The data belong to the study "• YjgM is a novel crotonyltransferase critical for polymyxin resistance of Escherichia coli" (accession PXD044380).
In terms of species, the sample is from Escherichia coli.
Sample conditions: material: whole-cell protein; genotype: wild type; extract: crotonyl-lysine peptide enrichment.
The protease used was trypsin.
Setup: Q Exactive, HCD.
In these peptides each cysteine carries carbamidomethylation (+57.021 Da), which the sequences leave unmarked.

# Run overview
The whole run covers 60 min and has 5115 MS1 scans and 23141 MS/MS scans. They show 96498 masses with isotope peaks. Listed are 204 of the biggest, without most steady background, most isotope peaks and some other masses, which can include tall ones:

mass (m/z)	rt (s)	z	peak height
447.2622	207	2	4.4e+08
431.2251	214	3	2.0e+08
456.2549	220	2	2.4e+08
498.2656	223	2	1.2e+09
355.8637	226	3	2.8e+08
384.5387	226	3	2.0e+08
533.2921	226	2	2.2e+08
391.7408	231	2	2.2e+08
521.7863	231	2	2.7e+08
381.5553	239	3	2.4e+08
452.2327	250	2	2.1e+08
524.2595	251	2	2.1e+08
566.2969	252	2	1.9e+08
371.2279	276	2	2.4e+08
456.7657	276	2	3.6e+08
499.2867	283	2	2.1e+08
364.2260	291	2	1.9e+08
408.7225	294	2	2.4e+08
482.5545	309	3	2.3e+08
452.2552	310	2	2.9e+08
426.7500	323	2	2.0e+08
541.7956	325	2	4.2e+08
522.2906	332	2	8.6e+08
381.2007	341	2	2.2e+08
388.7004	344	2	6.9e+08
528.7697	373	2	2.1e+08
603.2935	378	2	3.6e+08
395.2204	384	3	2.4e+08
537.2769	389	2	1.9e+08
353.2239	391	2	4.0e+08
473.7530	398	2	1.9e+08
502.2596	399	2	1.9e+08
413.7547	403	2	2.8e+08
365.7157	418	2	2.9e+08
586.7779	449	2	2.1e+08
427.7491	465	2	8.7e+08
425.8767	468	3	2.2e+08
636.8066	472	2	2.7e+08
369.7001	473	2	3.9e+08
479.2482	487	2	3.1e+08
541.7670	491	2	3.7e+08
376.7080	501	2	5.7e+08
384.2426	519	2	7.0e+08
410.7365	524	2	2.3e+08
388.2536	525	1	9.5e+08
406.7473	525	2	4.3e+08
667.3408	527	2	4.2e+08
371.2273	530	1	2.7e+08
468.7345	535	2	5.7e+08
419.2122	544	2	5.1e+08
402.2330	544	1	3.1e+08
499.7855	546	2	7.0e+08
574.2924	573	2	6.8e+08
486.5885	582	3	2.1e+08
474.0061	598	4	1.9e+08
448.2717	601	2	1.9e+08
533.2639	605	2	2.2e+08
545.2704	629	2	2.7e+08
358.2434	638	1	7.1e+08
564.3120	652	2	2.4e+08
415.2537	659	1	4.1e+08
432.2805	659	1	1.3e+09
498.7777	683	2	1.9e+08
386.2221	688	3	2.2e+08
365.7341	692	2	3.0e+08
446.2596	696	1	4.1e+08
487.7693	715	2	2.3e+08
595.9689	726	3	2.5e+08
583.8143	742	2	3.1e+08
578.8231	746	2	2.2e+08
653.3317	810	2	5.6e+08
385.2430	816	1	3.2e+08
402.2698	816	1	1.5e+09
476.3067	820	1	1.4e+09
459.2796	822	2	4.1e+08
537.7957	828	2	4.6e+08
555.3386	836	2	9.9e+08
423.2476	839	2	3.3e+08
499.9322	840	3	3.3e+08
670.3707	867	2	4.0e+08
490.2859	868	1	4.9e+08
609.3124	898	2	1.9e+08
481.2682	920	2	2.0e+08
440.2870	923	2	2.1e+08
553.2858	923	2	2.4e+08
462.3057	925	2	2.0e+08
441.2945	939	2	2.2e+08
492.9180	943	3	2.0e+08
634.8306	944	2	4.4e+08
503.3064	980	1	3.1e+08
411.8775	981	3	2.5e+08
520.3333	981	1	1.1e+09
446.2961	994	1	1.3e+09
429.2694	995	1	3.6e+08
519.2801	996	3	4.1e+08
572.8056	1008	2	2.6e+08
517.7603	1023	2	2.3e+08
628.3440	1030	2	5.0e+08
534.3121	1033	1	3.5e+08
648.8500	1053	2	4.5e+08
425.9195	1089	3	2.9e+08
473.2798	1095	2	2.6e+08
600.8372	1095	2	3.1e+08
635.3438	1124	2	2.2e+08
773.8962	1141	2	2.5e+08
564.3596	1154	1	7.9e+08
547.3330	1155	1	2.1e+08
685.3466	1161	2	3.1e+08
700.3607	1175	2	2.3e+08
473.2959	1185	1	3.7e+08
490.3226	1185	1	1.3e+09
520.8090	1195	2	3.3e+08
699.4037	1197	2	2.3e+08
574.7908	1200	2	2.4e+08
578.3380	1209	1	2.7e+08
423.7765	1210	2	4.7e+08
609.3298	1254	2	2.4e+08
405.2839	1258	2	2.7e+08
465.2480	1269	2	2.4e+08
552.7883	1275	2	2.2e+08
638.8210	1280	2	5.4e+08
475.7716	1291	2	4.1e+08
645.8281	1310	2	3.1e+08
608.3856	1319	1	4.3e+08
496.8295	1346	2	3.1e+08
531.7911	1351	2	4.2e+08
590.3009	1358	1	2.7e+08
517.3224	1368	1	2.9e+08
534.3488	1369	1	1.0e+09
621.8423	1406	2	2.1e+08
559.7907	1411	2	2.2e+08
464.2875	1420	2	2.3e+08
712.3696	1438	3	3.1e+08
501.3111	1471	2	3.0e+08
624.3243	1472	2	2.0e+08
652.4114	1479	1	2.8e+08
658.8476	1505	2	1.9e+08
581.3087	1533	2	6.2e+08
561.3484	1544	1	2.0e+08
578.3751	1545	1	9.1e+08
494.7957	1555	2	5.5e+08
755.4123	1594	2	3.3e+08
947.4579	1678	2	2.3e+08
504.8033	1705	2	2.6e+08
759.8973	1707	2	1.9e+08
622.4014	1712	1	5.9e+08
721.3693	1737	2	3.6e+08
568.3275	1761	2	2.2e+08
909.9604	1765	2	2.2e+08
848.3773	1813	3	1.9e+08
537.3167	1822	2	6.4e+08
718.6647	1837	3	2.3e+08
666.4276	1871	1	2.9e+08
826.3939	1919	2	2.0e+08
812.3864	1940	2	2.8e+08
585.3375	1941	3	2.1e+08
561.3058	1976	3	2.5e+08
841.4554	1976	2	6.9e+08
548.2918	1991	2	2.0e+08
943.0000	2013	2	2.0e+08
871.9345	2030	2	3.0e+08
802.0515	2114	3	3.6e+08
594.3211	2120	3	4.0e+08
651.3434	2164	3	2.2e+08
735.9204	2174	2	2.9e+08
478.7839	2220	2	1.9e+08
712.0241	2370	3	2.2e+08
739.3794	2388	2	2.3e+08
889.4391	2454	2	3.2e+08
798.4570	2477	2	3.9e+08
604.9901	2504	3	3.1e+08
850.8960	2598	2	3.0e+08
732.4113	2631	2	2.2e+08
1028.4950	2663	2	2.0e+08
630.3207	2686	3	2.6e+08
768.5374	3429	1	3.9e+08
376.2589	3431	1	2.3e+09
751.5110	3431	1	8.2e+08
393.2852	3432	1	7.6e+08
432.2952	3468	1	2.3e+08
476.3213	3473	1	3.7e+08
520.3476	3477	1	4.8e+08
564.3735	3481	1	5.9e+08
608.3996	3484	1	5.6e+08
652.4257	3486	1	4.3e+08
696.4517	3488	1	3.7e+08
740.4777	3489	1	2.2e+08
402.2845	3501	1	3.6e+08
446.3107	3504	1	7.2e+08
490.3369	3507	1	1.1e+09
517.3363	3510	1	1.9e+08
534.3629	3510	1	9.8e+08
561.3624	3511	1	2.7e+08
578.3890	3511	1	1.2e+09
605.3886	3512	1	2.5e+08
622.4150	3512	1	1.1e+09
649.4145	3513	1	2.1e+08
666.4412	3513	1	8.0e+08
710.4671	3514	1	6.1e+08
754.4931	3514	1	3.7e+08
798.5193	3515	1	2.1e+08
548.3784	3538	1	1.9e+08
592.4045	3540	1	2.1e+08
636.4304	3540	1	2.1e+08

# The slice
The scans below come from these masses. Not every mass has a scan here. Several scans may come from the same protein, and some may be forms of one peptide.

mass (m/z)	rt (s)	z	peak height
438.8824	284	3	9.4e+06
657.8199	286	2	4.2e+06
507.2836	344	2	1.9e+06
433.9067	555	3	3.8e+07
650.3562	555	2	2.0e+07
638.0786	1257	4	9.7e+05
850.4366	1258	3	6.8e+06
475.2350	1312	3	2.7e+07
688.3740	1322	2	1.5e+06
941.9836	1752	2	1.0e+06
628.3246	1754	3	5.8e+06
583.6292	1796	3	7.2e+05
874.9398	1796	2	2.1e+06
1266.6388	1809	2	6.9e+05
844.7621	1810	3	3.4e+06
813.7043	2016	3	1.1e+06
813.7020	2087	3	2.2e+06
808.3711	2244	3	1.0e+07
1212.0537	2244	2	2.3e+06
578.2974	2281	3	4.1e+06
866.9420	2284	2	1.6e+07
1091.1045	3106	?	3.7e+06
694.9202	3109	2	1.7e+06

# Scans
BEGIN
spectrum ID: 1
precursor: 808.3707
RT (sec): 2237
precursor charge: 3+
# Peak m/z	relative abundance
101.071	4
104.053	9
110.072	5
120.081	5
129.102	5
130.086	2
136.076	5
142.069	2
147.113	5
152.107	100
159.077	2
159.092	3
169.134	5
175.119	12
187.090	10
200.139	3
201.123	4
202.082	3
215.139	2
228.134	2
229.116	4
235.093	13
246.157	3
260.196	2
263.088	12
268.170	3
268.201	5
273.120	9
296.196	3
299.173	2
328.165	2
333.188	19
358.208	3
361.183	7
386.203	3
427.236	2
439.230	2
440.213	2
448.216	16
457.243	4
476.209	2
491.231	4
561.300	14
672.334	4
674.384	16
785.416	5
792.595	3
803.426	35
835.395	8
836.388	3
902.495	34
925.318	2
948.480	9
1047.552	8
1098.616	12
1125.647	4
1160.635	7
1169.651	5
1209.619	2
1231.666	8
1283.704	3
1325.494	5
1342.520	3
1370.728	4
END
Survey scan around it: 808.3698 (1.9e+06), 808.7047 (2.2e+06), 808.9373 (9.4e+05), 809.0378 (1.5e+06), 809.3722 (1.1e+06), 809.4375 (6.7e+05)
Ion assignments: {"175.119": "y1 +R", "246.157": "y2 +A", "333.188": "y3 +S", "448.216": "y4 +D", "561.300": "y5 +L", "674.384": "y6 +L", "803.426": "y7 +E", "902.495": "y8 +V", "1098.616": "y9 +K[Crotonyl]", "1169.651": "y10 +A", "1283.704": "y11 +N", "1370.728": "y12 +S", "263.088": "b2 +MM", "925.318": "b8", "1325.494": "b12", "785.416": "y7-H2O", "235.093": "a2", "159.077": "internal-SA", "201.123": "internal-VE-CO", "202.082": "internal-SN", "229.116": "internal-VE", "268.201": "internal-K[Crotonyl]V-CO", "273.120": "internal-SNA", "296.196": "internal-K[Crotonyl]V", "101.071": "imm(Q)", "104.053": "imm(M)"}
Candidate: MMMDSSNQQSNAK[Crotonyl]VELLDSAR (prob. 99%)

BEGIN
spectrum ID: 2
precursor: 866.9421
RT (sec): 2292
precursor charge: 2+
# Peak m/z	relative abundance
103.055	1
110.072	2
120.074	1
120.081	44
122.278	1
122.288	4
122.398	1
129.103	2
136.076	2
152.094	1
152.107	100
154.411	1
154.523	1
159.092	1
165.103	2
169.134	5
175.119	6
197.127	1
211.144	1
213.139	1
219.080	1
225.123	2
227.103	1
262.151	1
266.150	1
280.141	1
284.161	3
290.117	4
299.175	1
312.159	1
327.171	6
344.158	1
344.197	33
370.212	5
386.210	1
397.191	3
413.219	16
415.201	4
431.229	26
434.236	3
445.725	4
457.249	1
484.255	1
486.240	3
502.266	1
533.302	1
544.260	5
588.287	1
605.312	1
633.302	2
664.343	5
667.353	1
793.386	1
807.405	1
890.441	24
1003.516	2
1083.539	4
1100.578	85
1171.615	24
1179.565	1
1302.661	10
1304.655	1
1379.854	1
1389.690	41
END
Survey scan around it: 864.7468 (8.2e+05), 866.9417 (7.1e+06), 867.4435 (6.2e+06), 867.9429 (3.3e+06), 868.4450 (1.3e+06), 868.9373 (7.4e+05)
Ion assignments: {"175.119": "y1 +R", "262.151": "y2 +S", "434.236": "y4 +AT", "533.302": "y5 +V", "664.343": "y6 +M", "793.386": "y7 +E", "890.441": "y8 +P", "445.725": "y8^2", "1003.516": "y9 +L", "502.266": "y9^2", "1100.578": "y10 +P", "1171.615": "y11 +A", "1302.661": "y12 +M", "1389.690": "y13 +S", "344.197": "b2 +FK[Crotonyl]", "431.229": "b3 +S", "633.302": "b5 +MA", "1083.539": "y10-NH3", "327.171": "b2-NH3", "413.219": "b3-H2O", "544.260": "b4-H2O", "605.312": "a5", "211.144": "internal-PL", "219.080": "internal-SM", "227.103": "internal-PE", "266.150": "internal-K[Crotonyl]S-H2O", "284.161": "internal-K[Crotonyl]S", "290.117": "internal-SMA", "397.191": "internal-K[Crotonyl]SM-H2O", "415.201": "internal-K[Crotonyl]SM", "486.240": "internal-K[Crotonyl]SMA", "667.353": "internal-PLPEMV", "120.081": "imm(F)"}
Candidate: FK[Crotonyl]SMAPLPEMVATSR (prob. 99%)

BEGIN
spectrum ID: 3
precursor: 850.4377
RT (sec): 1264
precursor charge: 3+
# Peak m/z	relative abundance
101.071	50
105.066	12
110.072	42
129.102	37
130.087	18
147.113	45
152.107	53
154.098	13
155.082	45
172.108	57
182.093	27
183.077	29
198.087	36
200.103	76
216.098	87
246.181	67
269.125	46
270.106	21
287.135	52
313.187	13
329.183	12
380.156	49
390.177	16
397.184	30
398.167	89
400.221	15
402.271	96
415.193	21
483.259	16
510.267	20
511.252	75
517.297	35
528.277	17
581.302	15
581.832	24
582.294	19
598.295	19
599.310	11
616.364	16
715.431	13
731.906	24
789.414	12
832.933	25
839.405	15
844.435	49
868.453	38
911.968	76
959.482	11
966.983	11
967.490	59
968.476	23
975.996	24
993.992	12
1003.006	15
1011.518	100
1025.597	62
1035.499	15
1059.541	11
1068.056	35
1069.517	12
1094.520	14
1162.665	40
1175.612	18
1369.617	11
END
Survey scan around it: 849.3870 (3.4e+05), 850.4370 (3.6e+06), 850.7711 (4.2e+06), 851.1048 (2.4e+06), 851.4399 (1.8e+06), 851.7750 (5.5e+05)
Ion assignments: {"147.113": "y1 +K", "246.181": "y2 +V", "402.271": "y4 +GV", "517.297": "y5 +D", "616.364": "y6 +V", "715.431": "y7 +V", "1025.597": "y10 +GGK[Crotonyl]", "1162.665": "y11 +H", "581.832": "y11^2", "731.906": "y14^2 +TAQ", "789.414": "y15^2 +D", "832.933": "y16^2 +S", "868.453": "y17^2 +A", "911.968": "y18^2 +S", "975.996": "y19^2 +Q", "1011.518": "y20^2 +A", "1068.056": "y21^2 +L", "1175.612": "y23^2 +SQ", "200.103": "b2 +QA", "287.135": "b3 +S", "415.193": "b4 +Q", "528.277": "b5 +L", "599.310": "b6 +A", "129.102": "y1-H2O", "130.087": "y1-NH3", "966.983": "y19-H2O^2", "1003.006": "y20-NH3^2", "1059.541": "y21-NH3^2", "182.093": "b2-H2O", "183.077": "b2-NH3", "269.125": "b3-H2O", "270.106": "b3-NH3", "397.184": "b4-H2O", "398.167": "b4-NH3", "510.267": "b5-H2O", "511.252": "b5-NH3", "581.302": "b6-H2O", "582.294": "b6-NH3", "1094.520": "b22-NH3^2", "101.071": "a1", "172.108": "a2", "844.435": "precursor-H2O^3", "198.087": "internal-SQ-H2O", "216.098": "internal-SQ", "313.187": "internal-QLA", "329.183": "internal-SQL", "400.221": "internal-ASQL", "110.072": "imm(H)"}
Candidate: QASQLAQSASDTAQHGGK[Crotonyl]VVDGVVK (prob. 99%)

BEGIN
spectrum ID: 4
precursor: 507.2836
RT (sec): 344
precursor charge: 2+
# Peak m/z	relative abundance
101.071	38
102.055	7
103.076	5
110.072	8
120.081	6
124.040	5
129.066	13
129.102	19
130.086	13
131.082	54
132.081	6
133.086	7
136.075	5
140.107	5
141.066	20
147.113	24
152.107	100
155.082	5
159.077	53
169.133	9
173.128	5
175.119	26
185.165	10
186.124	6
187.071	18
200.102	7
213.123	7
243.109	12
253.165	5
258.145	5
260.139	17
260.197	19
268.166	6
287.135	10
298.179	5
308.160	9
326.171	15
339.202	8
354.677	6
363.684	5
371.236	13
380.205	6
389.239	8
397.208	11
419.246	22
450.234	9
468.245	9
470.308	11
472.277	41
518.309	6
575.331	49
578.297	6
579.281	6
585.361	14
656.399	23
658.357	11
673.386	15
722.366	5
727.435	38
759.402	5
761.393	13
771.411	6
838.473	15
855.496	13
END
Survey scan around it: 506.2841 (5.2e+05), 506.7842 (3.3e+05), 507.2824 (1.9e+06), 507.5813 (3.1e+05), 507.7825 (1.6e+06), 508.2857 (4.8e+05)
Ion assignments: {"147.113": "y1 +K", "260.197": "y2 +I", "389.239": "y3 +E", "585.361": "y4 +K[Crotonyl]", "656.399": "y5 +A", "727.435": "y6 +A", "855.496": "y7 +Q", "159.077": "b2 +SA", "287.135": "b3 +Q", "129.102": "y1-H2O", "130.086": "y1-NH3", "838.473": "y7-NH3", "419.246": "y7-H2O^2", "141.066": "b2-H2O", "131.082": "a2", "339.202": "internal-AAK[Crotonyl]", "397.208": "internal-AK[Crotonyl]E", "468.245": "internal-AAK[Crotonyl]E", "101.071": "imm(Q)", "102.055": "imm(E)"}
Candidate: SAQAAK[Crotonyl]EIK (prob. 99%)

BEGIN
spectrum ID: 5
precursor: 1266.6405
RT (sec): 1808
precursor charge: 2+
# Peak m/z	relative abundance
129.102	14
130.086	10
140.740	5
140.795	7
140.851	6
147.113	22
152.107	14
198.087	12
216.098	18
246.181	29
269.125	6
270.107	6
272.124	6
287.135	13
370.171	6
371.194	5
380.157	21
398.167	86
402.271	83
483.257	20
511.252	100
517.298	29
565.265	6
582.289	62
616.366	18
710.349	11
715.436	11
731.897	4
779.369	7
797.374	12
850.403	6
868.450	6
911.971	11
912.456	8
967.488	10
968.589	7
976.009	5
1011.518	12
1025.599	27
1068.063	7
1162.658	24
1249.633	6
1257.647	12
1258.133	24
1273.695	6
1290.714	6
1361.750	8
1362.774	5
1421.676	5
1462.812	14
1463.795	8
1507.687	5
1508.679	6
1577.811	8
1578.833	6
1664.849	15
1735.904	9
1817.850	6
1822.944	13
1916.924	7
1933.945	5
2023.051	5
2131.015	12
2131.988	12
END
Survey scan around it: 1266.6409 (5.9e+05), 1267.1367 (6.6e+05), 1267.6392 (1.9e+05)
Relative to scan 3, this peptide measures about 17.02 Da lighter. The peaks in common include scan 3's y10, y11, y14^2, y17^2, y18^2, y19^2, y20^2 and y21^2. Moved by the same mass: scan 3's b3 to 270.107, b4 to 398.167, b5 to 511.252, b6 to 582.289.
Ion assignments: {"147.113": "y1 +K", "246.181": "y2 +V", "402.271": "y4 +GV", "517.298": "y5 +D", "616.366": "y6 +V", "715.436": "y7 +V", "968.589": "y9 +GK[Crotonyl]", "1025.599": "y10 +G", "1162.658": "y11 +H", "1290.714": "y12 +Q", "1361.750": "y13 +A", "1462.812": "y14 +T", "731.897": "y14^2", "1577.811": "y15 +D", "1664.849": "y16 +S", "1735.904": "y17 +A", "868.450": "y17^2", "1822.944": "y18 +S", "911.971": "y18^2", "976.009": "y19^2 +Q", "1011.518": "y20^2 +A", "1068.063": "y21^2 +L", "270.107": "b3 +[Gln->pyro-Glu]-QAS", "398.167": "b4 +Q", "511.252": "b5 +L", "582.289": "b6 +A", "710.349": "b7 +Q", "797.374": "b8 +S", "1507.687": "b15", "1817.850": "b18 +GGK[Crotonyl]", "1916.924": "b19 +V", "2131.015": "b21 +VD", "129.102": "y1-H2O", "130.086": "y1-NH3", "1273.695": "y12-NH3", "1933.945": "y19-NH3", "967.488": "y19-NH3^2", "380.157": "b4-H2O", "565.265": "b6-NH3", "779.369": "b8-H2O", "850.403": "b9-H2O", "370.171": "a4", "483.257": "a5", "1257.647": "precursor-H2O^2", "1258.133": "precursor-NH3^2", "198.087": "internal-SQ-H2O", "216.098": "internal-SQ", "269.125": "internal-ASQ-H2O", "272.124": "internal-VDG", "287.135": "internal-ASQ", "371.194": "internal-VVDG", "1508.679": "b15 13C"}
Candidate: [Gln->pyro-Glu]-QASQLAQSASDTAQHGGK[Crotonyl]VVDGVVK (prob. 99%)

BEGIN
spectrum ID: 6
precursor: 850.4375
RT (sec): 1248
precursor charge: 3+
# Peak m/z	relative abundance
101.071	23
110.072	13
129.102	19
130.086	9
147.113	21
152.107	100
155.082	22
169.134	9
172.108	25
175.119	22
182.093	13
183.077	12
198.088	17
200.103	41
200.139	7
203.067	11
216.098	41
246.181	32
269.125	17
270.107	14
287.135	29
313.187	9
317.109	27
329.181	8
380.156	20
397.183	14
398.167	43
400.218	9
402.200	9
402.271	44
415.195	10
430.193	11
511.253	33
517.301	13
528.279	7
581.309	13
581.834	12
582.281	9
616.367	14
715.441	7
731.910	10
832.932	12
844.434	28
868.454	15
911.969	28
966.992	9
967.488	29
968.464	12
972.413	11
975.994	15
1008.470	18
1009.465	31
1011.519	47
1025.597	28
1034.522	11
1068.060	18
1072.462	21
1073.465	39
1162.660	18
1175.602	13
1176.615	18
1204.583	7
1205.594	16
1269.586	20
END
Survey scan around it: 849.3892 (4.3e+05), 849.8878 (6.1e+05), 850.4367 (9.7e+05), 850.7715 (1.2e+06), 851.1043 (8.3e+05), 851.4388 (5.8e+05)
Same precursor as scan 3 and at about the same time. Shared peaks include that scan's y14^2, y16^2, y17^2, y18^2, y19^2, y20^2, y21^2 and y23^2.
Ion assignments: {"147.113": "y1 +K", "246.181": "y2 +V", "402.271": "y4 +GV", "517.301": "y5 +D", "616.367": "y6 +V", "715.441": "y7 +V", "1025.597": "y10 +GGK[Crotonyl]", "1162.660": "y11 +H", "581.834": "y11^2", "731.910": "y14^2 +TAQ", "832.932": "y16^2 +SD", "868.454": "y17^2 +A", "911.969": "y18^2 +S", "975.994": "y19^2 +Q", "1011.519": "y20^2 +A", "1068.060": "y21^2 +L", "1175.602": "y23^2 +SQ", "200.103": "b2 +QA", "287.135": "b3 +S", "415.195": "b4 +Q", "528.279": "b5 +L", "129.102": "y1-H2O", "130.086": "y1-NH3", "966.992": "y19-H2O^2", "182.093": "b2-H2O", "183.077": "b2-NH3", "269.125": "b3-H2O", "270.107": "b3-NH3", "397.183": "b4-H2O", "398.167": "b4-NH3", "511.253": "b5-NH3", "581.309": "b6-H2O", "101.071": "a1", "172.108": "a2", "844.434": "precursor-H2O^3", "198.088": "internal-SQ-H2O", "203.067": "internal-SD", "216.098": "internal-SQ", "313.187": "internal-QLA", "329.181": "internal-SQL", "400.218": "internal-ASQL", "110.072": "imm(H)"}
Candidate: QASQLAQSASDTAQHGGK[Crotonyl]VVDGVVK (prob. 99%)

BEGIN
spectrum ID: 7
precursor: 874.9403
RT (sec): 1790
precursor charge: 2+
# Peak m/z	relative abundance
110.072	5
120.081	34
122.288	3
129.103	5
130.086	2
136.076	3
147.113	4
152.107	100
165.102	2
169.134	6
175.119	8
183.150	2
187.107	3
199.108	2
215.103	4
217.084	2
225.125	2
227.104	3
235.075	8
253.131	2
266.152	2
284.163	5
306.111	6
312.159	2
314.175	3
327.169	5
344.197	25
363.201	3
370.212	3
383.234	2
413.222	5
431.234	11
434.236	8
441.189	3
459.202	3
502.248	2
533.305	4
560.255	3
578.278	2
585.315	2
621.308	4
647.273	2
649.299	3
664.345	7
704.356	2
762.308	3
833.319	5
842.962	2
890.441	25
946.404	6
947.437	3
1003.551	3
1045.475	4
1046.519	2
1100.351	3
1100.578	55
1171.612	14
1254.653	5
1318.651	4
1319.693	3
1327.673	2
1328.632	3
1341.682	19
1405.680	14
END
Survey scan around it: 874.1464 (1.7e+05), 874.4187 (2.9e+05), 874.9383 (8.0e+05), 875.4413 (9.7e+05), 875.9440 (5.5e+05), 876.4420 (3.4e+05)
Against scan 2, this peptide measures about 16.00 Da heavier. Recurring here: that scan's b3, y1, y4, y5, y6, y8, y10 and y11. Moved by the same mass: that scan's b5 to 649.299, y12 to 1318.651, y13 to 1405.680.
Ion assignments: {"175.119": "y1 +R", "363.201": "y3 +TS", "434.236": "y4 +A", "533.305": "y5 +V", "664.345": "y6 +M", "890.441": "y8 +PE", "1100.578": "y10 +PL", "1171.612": "y11 +A", "1318.651": "y12 +M[Oxidation]", "1405.680": "y13 +S", "344.197": "b2 +FK[Crotonyl]", "431.234": "b3 +S", "649.299": "b5 +M[Oxidation]A", "1254.653": "y12-CH4SO", "1341.682": "y13-CH4SO", "327.169": "b2-NH3", "413.222": "b3-H2O", "560.255": "b4-H2O", "621.308": "a5", "199.108": "internal-PE-CO", "227.104": "internal-PE", "235.075": "internal-SM[Oxidation]", "266.152": "internal-K[Crotonyl]S-H2O", "284.163": "internal-K[Crotonyl]S", "306.111": "internal-SM[Oxidation]A", "120.081": "imm(F)"}
Candidate: FK[Crotonyl]SM[Oxidation]APLPEMVATSR (prob. 99%)

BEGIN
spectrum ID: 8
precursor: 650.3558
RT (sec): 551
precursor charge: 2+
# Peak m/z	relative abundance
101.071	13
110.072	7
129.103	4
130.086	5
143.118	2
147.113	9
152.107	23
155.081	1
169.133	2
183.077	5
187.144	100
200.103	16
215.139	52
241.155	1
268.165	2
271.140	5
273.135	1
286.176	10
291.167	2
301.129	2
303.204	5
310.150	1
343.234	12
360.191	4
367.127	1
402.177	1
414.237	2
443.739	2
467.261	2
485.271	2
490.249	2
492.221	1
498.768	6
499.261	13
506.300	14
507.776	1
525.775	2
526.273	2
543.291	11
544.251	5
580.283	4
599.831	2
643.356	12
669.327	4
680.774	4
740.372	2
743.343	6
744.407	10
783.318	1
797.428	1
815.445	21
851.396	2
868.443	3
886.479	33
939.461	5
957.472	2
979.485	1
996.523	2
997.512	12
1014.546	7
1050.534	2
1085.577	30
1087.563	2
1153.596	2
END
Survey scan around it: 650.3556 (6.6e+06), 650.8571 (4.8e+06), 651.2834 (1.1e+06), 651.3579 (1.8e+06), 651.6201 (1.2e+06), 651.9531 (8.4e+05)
Ion assignments: {"147.113": "y1 +K", "343.234": "y2 +K[Crotonyl]", "506.300": "y3 +Y", "643.356": "y4 +H", "744.407": "y5 +T", "815.445": "y6 +A", "886.479": "y7 +A", "443.739": "y7^2", "1014.546": "y8 +Q", "507.776": "y8^2", "1085.577": "y9 +A", "543.291": "y9^2", "599.831": "y10^2 +L", "215.139": "b2 +TL", "286.176": "b3 +A", "414.237": "b4 +Q", "485.271": "b5 +A", "957.472": "b9", "1153.596": "b10 +K[Crotonyl]", "129.103": "y1-H2O", "130.086": "y1-NH3", "797.428": "y6-H2O", "996.523": "y8-H2O", "997.512": "y8-NH3", "498.768": "y8-H2O^2", "499.261": "y8-NH3^2", "268.165": "b3-H2O", "467.261": "b5-H2O", "939.461": "b9-H2O", "187.144": "a2", "200.103": "internal-AQ", "271.140": "internal-AQA", "273.135": "internal-HY-CO", "301.129": "internal-HY", "310.150": "internal-ATH", "360.191": "internal-YK[Crotonyl]", "402.177": "internal-THY", "101.071": "imm(Q)", "110.072": "imm(H)"}
Candidate: TLAQAATHYK[Crotonyl]K (prob. 99%)

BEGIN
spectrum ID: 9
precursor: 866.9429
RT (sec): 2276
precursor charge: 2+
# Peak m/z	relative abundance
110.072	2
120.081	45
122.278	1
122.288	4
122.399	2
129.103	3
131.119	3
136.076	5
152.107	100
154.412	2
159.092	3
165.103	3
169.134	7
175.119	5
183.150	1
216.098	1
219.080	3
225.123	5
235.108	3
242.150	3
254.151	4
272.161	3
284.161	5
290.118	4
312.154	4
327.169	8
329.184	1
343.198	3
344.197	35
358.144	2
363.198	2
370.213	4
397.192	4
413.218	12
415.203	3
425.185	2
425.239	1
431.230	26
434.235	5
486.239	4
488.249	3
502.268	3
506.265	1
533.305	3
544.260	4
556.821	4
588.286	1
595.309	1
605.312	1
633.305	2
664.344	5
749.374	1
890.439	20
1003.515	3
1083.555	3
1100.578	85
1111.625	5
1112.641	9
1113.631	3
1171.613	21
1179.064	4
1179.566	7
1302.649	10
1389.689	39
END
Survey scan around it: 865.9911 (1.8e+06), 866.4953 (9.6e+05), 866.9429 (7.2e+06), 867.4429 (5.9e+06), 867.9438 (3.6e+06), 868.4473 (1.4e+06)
Same precursor as scan 2 and at about the same time. The peaks in common include that scan's y6, y8, y9, y9^2, y10, y11, y12 and y13.
Ion assignments: {"175.119": "y1 +R", "363.198": "y3 +TS", "434.235": "y4 +A", "533.305": "y5 +V", "664.344": "y6 +M", "890.439": "y8 +PE", "1003.515": "y9 +L", "502.268": "y9^2", "1100.578": "y10 +P", "1171.613": "y11 +A", "1302.649": "y12 +M", "1389.689": "y13 +S", "344.197": "b2 +FK[Crotonyl]", "431.230": "b3 +S", "633.305": "b5 +MA", "1083.555": "y10-NH3", "327.169": "b2-NH3", "413.218": "b3-H2O", "544.260": "b4-H2O", "605.312": "a5", "219.080": "internal-SM", "254.151": "internal-VAT-H2O", "272.161": "internal-VAT", "284.161": "internal-K[Crotonyl]S", "290.118": "internal-SMA", "358.144": "internal-PEM", "397.192": "internal-K[Crotonyl]SM-H2O", "415.203": "internal-K[Crotonyl]SM", "486.239": "internal-K[Crotonyl]SMA", "120.081": "imm(F)"}
Candidate: FK[Crotonyl]SMAPLPEMVATSR (prob. 99%)

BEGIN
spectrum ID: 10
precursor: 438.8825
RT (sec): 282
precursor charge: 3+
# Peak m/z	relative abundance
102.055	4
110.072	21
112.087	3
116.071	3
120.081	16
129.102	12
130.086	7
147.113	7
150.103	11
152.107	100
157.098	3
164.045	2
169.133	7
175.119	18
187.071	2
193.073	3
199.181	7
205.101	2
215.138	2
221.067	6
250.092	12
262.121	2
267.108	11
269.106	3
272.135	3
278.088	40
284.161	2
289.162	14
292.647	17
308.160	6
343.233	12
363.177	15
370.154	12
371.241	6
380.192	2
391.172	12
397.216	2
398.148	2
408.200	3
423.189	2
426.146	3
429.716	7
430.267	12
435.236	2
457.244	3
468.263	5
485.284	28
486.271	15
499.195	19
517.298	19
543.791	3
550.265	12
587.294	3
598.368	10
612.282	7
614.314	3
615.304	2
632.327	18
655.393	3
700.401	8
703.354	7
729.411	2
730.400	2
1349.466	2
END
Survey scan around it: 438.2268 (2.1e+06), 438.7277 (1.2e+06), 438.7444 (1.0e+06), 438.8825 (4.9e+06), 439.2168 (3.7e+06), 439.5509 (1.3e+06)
Ion assignments: {"147.113": "y1 +K", "343.233": "y2 +K[Crotonyl]", "430.267": "y3 +S", "517.298": "y4 +S", "632.327": "y5 +D", "703.354": "y6 +A", "370.154": "b3 +TMH", "499.195": "b4 +E", "612.282": "b5 +I", "129.102": "y1-H2O", "130.086": "y1-NH3", "614.314": "y5-H2O", "615.304": "y5-NH3", "205.101": "a2", "380.192": "internal-HEI", "398.148": "internal-MHE", "102.055": "imm(E)", "110.072": "imm(H)"}
Candidate: TMHEIADSSK[Crotonyl]K (prob. 99%)

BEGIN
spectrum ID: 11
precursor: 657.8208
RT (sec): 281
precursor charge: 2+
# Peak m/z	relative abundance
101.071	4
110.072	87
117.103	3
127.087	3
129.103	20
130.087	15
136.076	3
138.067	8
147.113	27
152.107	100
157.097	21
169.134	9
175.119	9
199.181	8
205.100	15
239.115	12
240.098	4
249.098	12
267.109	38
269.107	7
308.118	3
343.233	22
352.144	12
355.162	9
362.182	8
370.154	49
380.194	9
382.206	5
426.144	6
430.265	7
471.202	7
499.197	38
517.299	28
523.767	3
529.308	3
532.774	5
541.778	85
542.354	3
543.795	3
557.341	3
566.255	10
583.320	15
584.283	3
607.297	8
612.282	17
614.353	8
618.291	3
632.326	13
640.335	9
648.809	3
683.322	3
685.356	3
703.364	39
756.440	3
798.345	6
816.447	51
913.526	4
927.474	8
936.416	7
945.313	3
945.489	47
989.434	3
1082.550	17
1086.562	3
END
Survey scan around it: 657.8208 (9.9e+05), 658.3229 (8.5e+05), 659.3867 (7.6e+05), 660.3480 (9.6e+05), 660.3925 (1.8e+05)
The same neutral mass as scan 10, at another charge and at about the same time. Shared peaks include scan 10's b4, b5, y1, y2, y3, y4, y5 and y6.
Ion assignments: {"147.113": "y1 +K", "343.233": "y2 +K[Crotonyl]", "430.265": "y3 +S", "517.299": "y4 +S", "632.326": "y5 +D", "703.364": "y6 +A", "816.447": "y7 +I", "945.489": "y8 +E", "1082.550": "y9 +H", "541.778": "y9^2", "607.297": "y10^2 +M", "370.154": "b3 +TMH", "499.197": "b4 +E", "612.282": "b5 +I", "683.322": "b6 +A", "798.345": "b7 +D", "129.103": "y1-H2O", "130.087": "y1-NH3", "685.356": "y6-H2O", "927.474": "y8-H2O", "532.774": "y9-H2O^2", "352.144": "b3-H2O", "205.100": "a2", "471.202": "a4", "584.283": "a5", "239.115": "internal-HE-CO", "249.098": "internal-HE-H2O", "267.109": "internal-HE", "269.107": "internal-MH", "362.182": "internal-HEI-H2O", "380.194": "internal-HEI", "110.072": "imm(H)"}
Candidate: TMHEIADSSK[Crotonyl]K (prob. 99%)

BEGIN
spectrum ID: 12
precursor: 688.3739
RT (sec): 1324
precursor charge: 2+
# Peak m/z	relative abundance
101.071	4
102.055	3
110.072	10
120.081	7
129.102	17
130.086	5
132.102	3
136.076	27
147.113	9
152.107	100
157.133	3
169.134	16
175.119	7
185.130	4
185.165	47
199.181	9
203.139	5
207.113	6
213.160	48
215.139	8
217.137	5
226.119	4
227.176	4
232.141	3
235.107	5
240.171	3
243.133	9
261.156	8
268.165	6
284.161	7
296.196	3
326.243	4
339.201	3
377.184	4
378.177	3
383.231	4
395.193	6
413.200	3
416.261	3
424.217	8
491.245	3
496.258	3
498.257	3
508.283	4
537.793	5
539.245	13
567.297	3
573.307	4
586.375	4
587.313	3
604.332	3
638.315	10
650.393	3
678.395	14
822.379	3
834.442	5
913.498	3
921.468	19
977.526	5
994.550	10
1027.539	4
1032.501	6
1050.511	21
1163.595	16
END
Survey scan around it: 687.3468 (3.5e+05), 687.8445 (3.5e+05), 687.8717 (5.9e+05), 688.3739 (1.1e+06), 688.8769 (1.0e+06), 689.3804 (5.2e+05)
Ion assignments: {"147.113": "y1 +K", "261.156": "y2 +N", "424.217": "y3 +Y", "539.245": "y4 +D", "638.315": "y5 +V", "834.442": "y6 +K[Crotonyl]", "921.468": "y7 +S", "1050.511": "y8 +E", "1163.595": "y9 +I", "213.160": "b2 +VL", "326.243": "b3 +I", "129.102": "y1-H2O", "130.086": "y1-NH3", "1032.501": "y8-H2O", "185.165": "a2", "199.181": "internal-LI-CO", "215.139": "internal-IE-CO", "227.176": "internal-LI", "243.133": "internal-IE", "284.161": "internal-SK[Crotonyl]", "296.196": "internal-K[Crotonyl]V", "383.231": "internal-SK[Crotonyl]V", "395.193": "internal-ESK[Crotonyl]-H2O", "413.200": "internal-ESK[Crotonyl]", "498.257": "internal-SK[Crotonyl]VD", "102.055": "imm(E)", "136.076": "imm(Y)"}
Candidate: VLIESK[Crotonyl]VDYNK (prob. 99%)

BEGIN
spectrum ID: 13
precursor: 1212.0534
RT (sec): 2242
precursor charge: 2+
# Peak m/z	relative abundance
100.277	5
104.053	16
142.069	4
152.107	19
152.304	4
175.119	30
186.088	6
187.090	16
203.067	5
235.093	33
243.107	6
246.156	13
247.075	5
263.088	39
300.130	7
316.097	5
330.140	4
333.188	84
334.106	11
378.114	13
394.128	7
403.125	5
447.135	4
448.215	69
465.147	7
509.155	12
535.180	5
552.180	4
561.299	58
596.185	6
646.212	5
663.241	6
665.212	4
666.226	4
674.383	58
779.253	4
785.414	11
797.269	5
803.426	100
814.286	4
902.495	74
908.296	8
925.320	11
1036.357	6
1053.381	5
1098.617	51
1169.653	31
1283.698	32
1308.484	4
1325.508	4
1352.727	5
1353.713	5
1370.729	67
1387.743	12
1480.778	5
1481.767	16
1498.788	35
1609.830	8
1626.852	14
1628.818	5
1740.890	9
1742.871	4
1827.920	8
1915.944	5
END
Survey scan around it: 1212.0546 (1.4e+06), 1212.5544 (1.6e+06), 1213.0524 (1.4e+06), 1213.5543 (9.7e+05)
The same neutral mass as scan 1, in a different charge state and at about the same time. Shared peaks include scan 1's y5, y6, y7, y8, y9, y10, y11 and y12.
Ion assignments: {"175.119": "y1 +R", "246.156": "y2 +A", "333.188": "y3 +S", "448.215": "y4 +D", "561.299": "y5 +L", "674.383": "y6 +L", "803.426": "y7 +E", "902.495": "y8 +V", "1098.617": "y9 +K[Crotonyl]", "1169.653": "y10 +A", "1283.698": "y11 +N", "1370.729": "y12 +S", "1498.788": "y13 +Q", "1626.852": "y14 +Q", "1740.890": "y15 +N", "1827.920": "y16 +S", "263.088": "b2 +MM", "394.128": "b3 +M", "509.155": "b4 +D", "596.185": "b5 +S", "797.269": "b7 +SN", "925.320": "b8 +Q", "1053.381": "b9 +Q", "785.414": "y7-H2O", "1352.727": "y12-H2O", "1353.713": "y12-NH3", "1480.778": "y13-H2O", "1481.767": "y13-NH3", "1609.830": "y14-NH3", "665.212": "b6-H2O", "779.253": "b7-H2O", "908.296": "b8-NH3", "1036.357": "b9-NH3", "235.093": "a2", "186.088": "internal-NA", "203.067": "internal-DS", "243.107": "internal-NQ", "247.075": "internal-MD", "316.097": "internal-MDS-H2O", "330.140": "internal-SNQ", "334.106": "internal-MDS", "378.114": "internal-MMD", "465.147": "internal-MMDS", "104.053": "imm(M)"}
Candidate: MMMDSSNQQSNAK[Crotonyl]VELLDSAR (prob. 99%)

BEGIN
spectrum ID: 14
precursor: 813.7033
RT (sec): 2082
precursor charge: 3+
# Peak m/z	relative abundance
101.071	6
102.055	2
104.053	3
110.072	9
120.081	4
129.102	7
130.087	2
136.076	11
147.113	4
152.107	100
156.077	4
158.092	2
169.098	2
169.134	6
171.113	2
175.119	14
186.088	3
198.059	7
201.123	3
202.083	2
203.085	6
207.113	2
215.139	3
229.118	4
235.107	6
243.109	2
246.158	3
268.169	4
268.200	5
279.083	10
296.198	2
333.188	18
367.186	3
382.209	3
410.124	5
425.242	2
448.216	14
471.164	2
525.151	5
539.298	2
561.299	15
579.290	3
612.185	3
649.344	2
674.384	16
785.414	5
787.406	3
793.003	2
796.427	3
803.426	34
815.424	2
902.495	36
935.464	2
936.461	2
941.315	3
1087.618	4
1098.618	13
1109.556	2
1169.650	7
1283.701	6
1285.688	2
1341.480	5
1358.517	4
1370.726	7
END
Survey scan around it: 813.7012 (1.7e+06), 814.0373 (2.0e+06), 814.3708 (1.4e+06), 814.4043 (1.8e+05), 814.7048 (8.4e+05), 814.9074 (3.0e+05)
Ion assignments: {"175.119": "y1 +R", "246.158": "y2 +A", "333.188": "y3 +S", "448.216": "y4 +D", "561.299": "y5 +L", "674.384": "y6 +L", "803.426": "y7 +E", "902.495": "y8 +V", "1098.618": "y9 +K[Crotonyl]", "1169.650": "y10 +A", "1283.701": "y11 +N", "1370.726": "y12 +S", "279.083": "b2 +MM[Oxidation]", "410.124": "b3 +M", "525.151": "b4 +D", "612.185": "b5 +S", "941.315": "b8 +SNQ", "1341.480": "b12", "158.092": "y1-NH3", "785.414": "y7-H2O", "186.088": "internal-NA", "201.123": "internal-VE-CO", "202.083": "internal-SN", "229.118": "internal-VE", "243.109": "internal-NQ", "268.200": "internal-K[Crotonyl]V-CO", "296.198": "internal-K[Crotonyl]V", "382.209": "internal-NAK[Crotonyl]", "425.242": "internal-K[Crotonyl]VE", "101.071": "imm(Q)", "102.055": "imm(E)", "104.053": "imm(M)"}
Candidate: MM[Oxidation]MDSSNQQSNAK[Crotonyl]VELLDSAR (prob. 50%) or M[Oxidation]MMDSSNQQSNAK[Crotonyl]VELLDSAR (prob. 45%)
The peaks do not settle the modification site.

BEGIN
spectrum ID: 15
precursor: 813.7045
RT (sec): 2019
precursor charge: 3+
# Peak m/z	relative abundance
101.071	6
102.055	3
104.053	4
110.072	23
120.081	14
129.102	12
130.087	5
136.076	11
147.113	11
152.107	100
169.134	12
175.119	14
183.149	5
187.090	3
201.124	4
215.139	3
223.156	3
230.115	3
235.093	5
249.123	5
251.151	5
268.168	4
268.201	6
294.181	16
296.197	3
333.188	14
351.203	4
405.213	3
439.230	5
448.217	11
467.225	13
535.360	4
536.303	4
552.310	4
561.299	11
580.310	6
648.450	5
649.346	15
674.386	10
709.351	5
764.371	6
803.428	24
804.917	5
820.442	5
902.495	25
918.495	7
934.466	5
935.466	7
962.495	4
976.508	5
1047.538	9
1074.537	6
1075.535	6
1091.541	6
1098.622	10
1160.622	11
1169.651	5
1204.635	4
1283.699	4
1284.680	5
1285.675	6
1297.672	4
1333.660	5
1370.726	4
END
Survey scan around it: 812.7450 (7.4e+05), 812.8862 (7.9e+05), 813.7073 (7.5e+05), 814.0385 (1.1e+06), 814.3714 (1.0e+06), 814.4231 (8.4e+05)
Ion assignments: {"175.119": "y1 +R", "333.188": "y3 +SA", "448.217": "y4 +D", "561.299": "y5 +L", "674.386": "y6 +L", "803.428": "y7 +E", "902.495": "y8 +V", "1098.622": "y9 +K[Crotonyl]", "1169.651": "y10 +A", "1283.699": "y11 +N", "1370.726": "y12 +S", "804.917": "y14-H2O^2", "235.093": "a2", "101.071": "imm(Q)", "102.055": "imm(E)", "104.053": "imm(M)"}
Candidate: MMM[Oxidation]DSSNQQSNAK[Crotonyl]VELLDSAR (prob. 40%) or MM[Oxidation]MDSSNQQSNAK[Crotonyl]VELLDSAR (prob. 30%) or M[Oxidation]MMDSSNQQSNAK[Crotonyl]VELLDSAR (prob. 30%)
The peaks do not settle the modification site.

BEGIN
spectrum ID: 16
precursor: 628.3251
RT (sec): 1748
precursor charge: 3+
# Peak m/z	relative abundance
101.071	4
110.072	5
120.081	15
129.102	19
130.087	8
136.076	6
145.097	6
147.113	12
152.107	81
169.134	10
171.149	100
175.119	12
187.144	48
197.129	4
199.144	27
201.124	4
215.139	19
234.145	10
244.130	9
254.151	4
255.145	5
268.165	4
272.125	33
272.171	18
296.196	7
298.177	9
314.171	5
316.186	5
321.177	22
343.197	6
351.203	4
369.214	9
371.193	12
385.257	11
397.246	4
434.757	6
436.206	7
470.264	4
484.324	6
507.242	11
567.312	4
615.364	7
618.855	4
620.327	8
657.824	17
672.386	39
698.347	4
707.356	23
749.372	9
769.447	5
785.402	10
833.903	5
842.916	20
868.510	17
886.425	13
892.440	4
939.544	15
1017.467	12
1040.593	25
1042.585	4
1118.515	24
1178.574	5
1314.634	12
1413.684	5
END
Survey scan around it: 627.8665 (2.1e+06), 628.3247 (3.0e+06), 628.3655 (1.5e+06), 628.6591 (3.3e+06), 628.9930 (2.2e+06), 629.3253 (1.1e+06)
Ion assignments: {"147.113": "y1 +K", "234.145": "y2 +S", "321.177": "y3 +S", "436.206": "y4 +D", "507.242": "y5 +A", "620.327": "y6 +I", "749.372": "y7 +E", "886.425": "y8 +H", "1017.467": "y9 +M", "1118.515": "y10 +T", "1314.634": "y11 +K[Crotonyl]", "657.824": "y11^2", "707.356": "y12^2 +V", "785.402": "y14^2 +GV", "842.916": "y15^2 +D", "199.144": "b2 +VV", "314.171": "b3 +D", "371.193": "b4 +G", "470.264": "b5 +V", "129.102": "y1-H2O", "130.087": "y1-NH3", "698.347": "y12-H2O^2", "833.903": "y15-H2O^2", "171.149": "a2", "343.197": "a4", "272.125": "internal-VDG", "296.196": "internal-VK[Crotonyl]", "298.177": "internal-K[Crotonyl]T", "397.246": "internal-VK[Crotonyl]T", "110.072": "imm(H)"}
Candidate: VVDGVVK[Crotonyl]TMHEIADSSK (prob. 99%)

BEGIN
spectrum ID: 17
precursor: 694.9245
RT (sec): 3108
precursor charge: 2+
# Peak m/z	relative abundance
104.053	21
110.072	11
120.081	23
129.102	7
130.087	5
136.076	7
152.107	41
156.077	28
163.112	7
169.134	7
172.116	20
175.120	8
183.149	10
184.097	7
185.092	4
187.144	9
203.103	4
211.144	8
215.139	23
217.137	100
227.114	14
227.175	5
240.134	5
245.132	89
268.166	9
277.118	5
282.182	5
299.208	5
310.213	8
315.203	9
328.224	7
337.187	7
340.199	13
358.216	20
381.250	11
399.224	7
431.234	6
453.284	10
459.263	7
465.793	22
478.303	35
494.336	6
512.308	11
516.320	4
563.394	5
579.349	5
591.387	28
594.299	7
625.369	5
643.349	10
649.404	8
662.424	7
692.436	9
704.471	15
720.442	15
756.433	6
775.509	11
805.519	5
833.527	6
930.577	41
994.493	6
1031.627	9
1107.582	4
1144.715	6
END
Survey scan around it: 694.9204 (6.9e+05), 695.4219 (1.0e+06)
Ion assignments: {"156.077": "y1 +H", "227.114": "y2 +A", "340.199": "y3 +I", "453.284": "y4 +I", "649.404": "y5 +K[Crotonyl]", "720.442": "y6 +A", "833.527": "y7 +L", "930.577": "y8 +P", "465.793": "y8^2", "1031.627": "y9 +T", "516.320": "y9^2", "1144.715": "y10 +L", "245.132": "b2 +ML", "358.216": "b3 +L", "459.263": "b4 +T", "217.137": "a2", "183.149": "internal-PL-CO", "187.144": "internal-LT-CO", "211.144": "internal-PL", "215.139": "internal-LT", "227.175": "internal-LL", "268.166": "internal-AK[Crotonyl]", "282.182": "internal-PLA", "310.213": "internal-K[Crotonyl]I", "328.224": "internal-LLT", "381.250": "internal-LAK[Crotonyl]", "478.303": "internal-PLAK[Crotonyl]", "494.336": "internal-LAK[Crotonyl]I", "591.387": "internal-PLAK[Crotonyl]I", "704.471": "internal-PLAK[Crotonyl]II", "104.053": "imm(M)", "110.072": "imm(H)"}
Candidate: MLLTPLAK[Crotonyl]IIAH (prob. 90%)

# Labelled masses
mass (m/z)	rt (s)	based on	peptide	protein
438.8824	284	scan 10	TMHEIADSSK[Crotonyl]K	tar
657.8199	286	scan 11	TMHEIADSSK[Crotonyl]K	tar
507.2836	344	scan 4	SAQAAK[Crotonyl]EIK	tar (or a close relative)
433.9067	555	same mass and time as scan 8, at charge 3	TLAQAATHYK[Crotonyl]K	tar
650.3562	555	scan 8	TLAQAATHYK[Crotonyl]K	tar
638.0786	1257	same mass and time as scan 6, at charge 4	QASQLAQSASDTAQHGGK[Crotonyl]VVDGVVK	tar
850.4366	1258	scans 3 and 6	QASQLAQSASDTAQHGGK[Crotonyl]VVDGVVK	tar
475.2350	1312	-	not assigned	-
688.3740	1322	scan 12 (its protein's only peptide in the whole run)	VLIESK[Crotonyl]VDYNK	uraA (rests on one peptide)
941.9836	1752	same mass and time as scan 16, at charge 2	VVDGVVK[Crotonyl]TMHEIADSSK	tar
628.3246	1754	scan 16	VVDGVVK[Crotonyl]TMHEIADSSK	tar
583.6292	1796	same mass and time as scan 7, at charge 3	FK[Crotonyl]SM[Oxidation]APLPEMVATSR	tar
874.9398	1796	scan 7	FK[Crotonyl]SM[Oxidation]APLPEMVATSR	tar
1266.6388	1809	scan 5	[Gln->pyro-Glu]-QASQLAQSASDTAQHGGK[Crotonyl]VVDGVVK	tar
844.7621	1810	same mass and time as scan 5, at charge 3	[Gln->pyro-Glu]-QASQLAQSASDTAQHGGK[Crotonyl]VVDGVVK	tar
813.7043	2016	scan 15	MMM[Oxidation]DSSNQQSNAK[Crotonyl]VELLDSAR (site uncertain)	tar
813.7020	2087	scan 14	MM[Oxidation]MDSSNQQSNAK[Crotonyl]VELLDSAR (site uncertain)	tar
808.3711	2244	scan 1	MMMDSSNQQSNAK[Crotonyl]VELLDSAR	tar
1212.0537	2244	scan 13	MMMDSSNQQSNAK[Crotonyl]VELLDSAR	tar
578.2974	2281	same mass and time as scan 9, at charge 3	FK[Crotonyl]SMAPLPEMVATSR	tar
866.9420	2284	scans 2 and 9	FK[Crotonyl]SMAPLPEMVATSR	tar
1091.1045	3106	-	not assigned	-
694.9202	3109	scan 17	MLLTPLAK[Crotonyl]IIAH	tar

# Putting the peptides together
- Scans 1, 2, 3, 4, 5, 6, 7, 8, 9, 10, 11, 13, 14, 15, 16 and 17: 8 peptides of Methyl-accepting chemotaxis protein II (tar, P07017). These scans cover residues 74-94, 96-121, 215-226, 323-358 and 408-416 of its 553 residues. 1 of the peptides could also come from a close relative.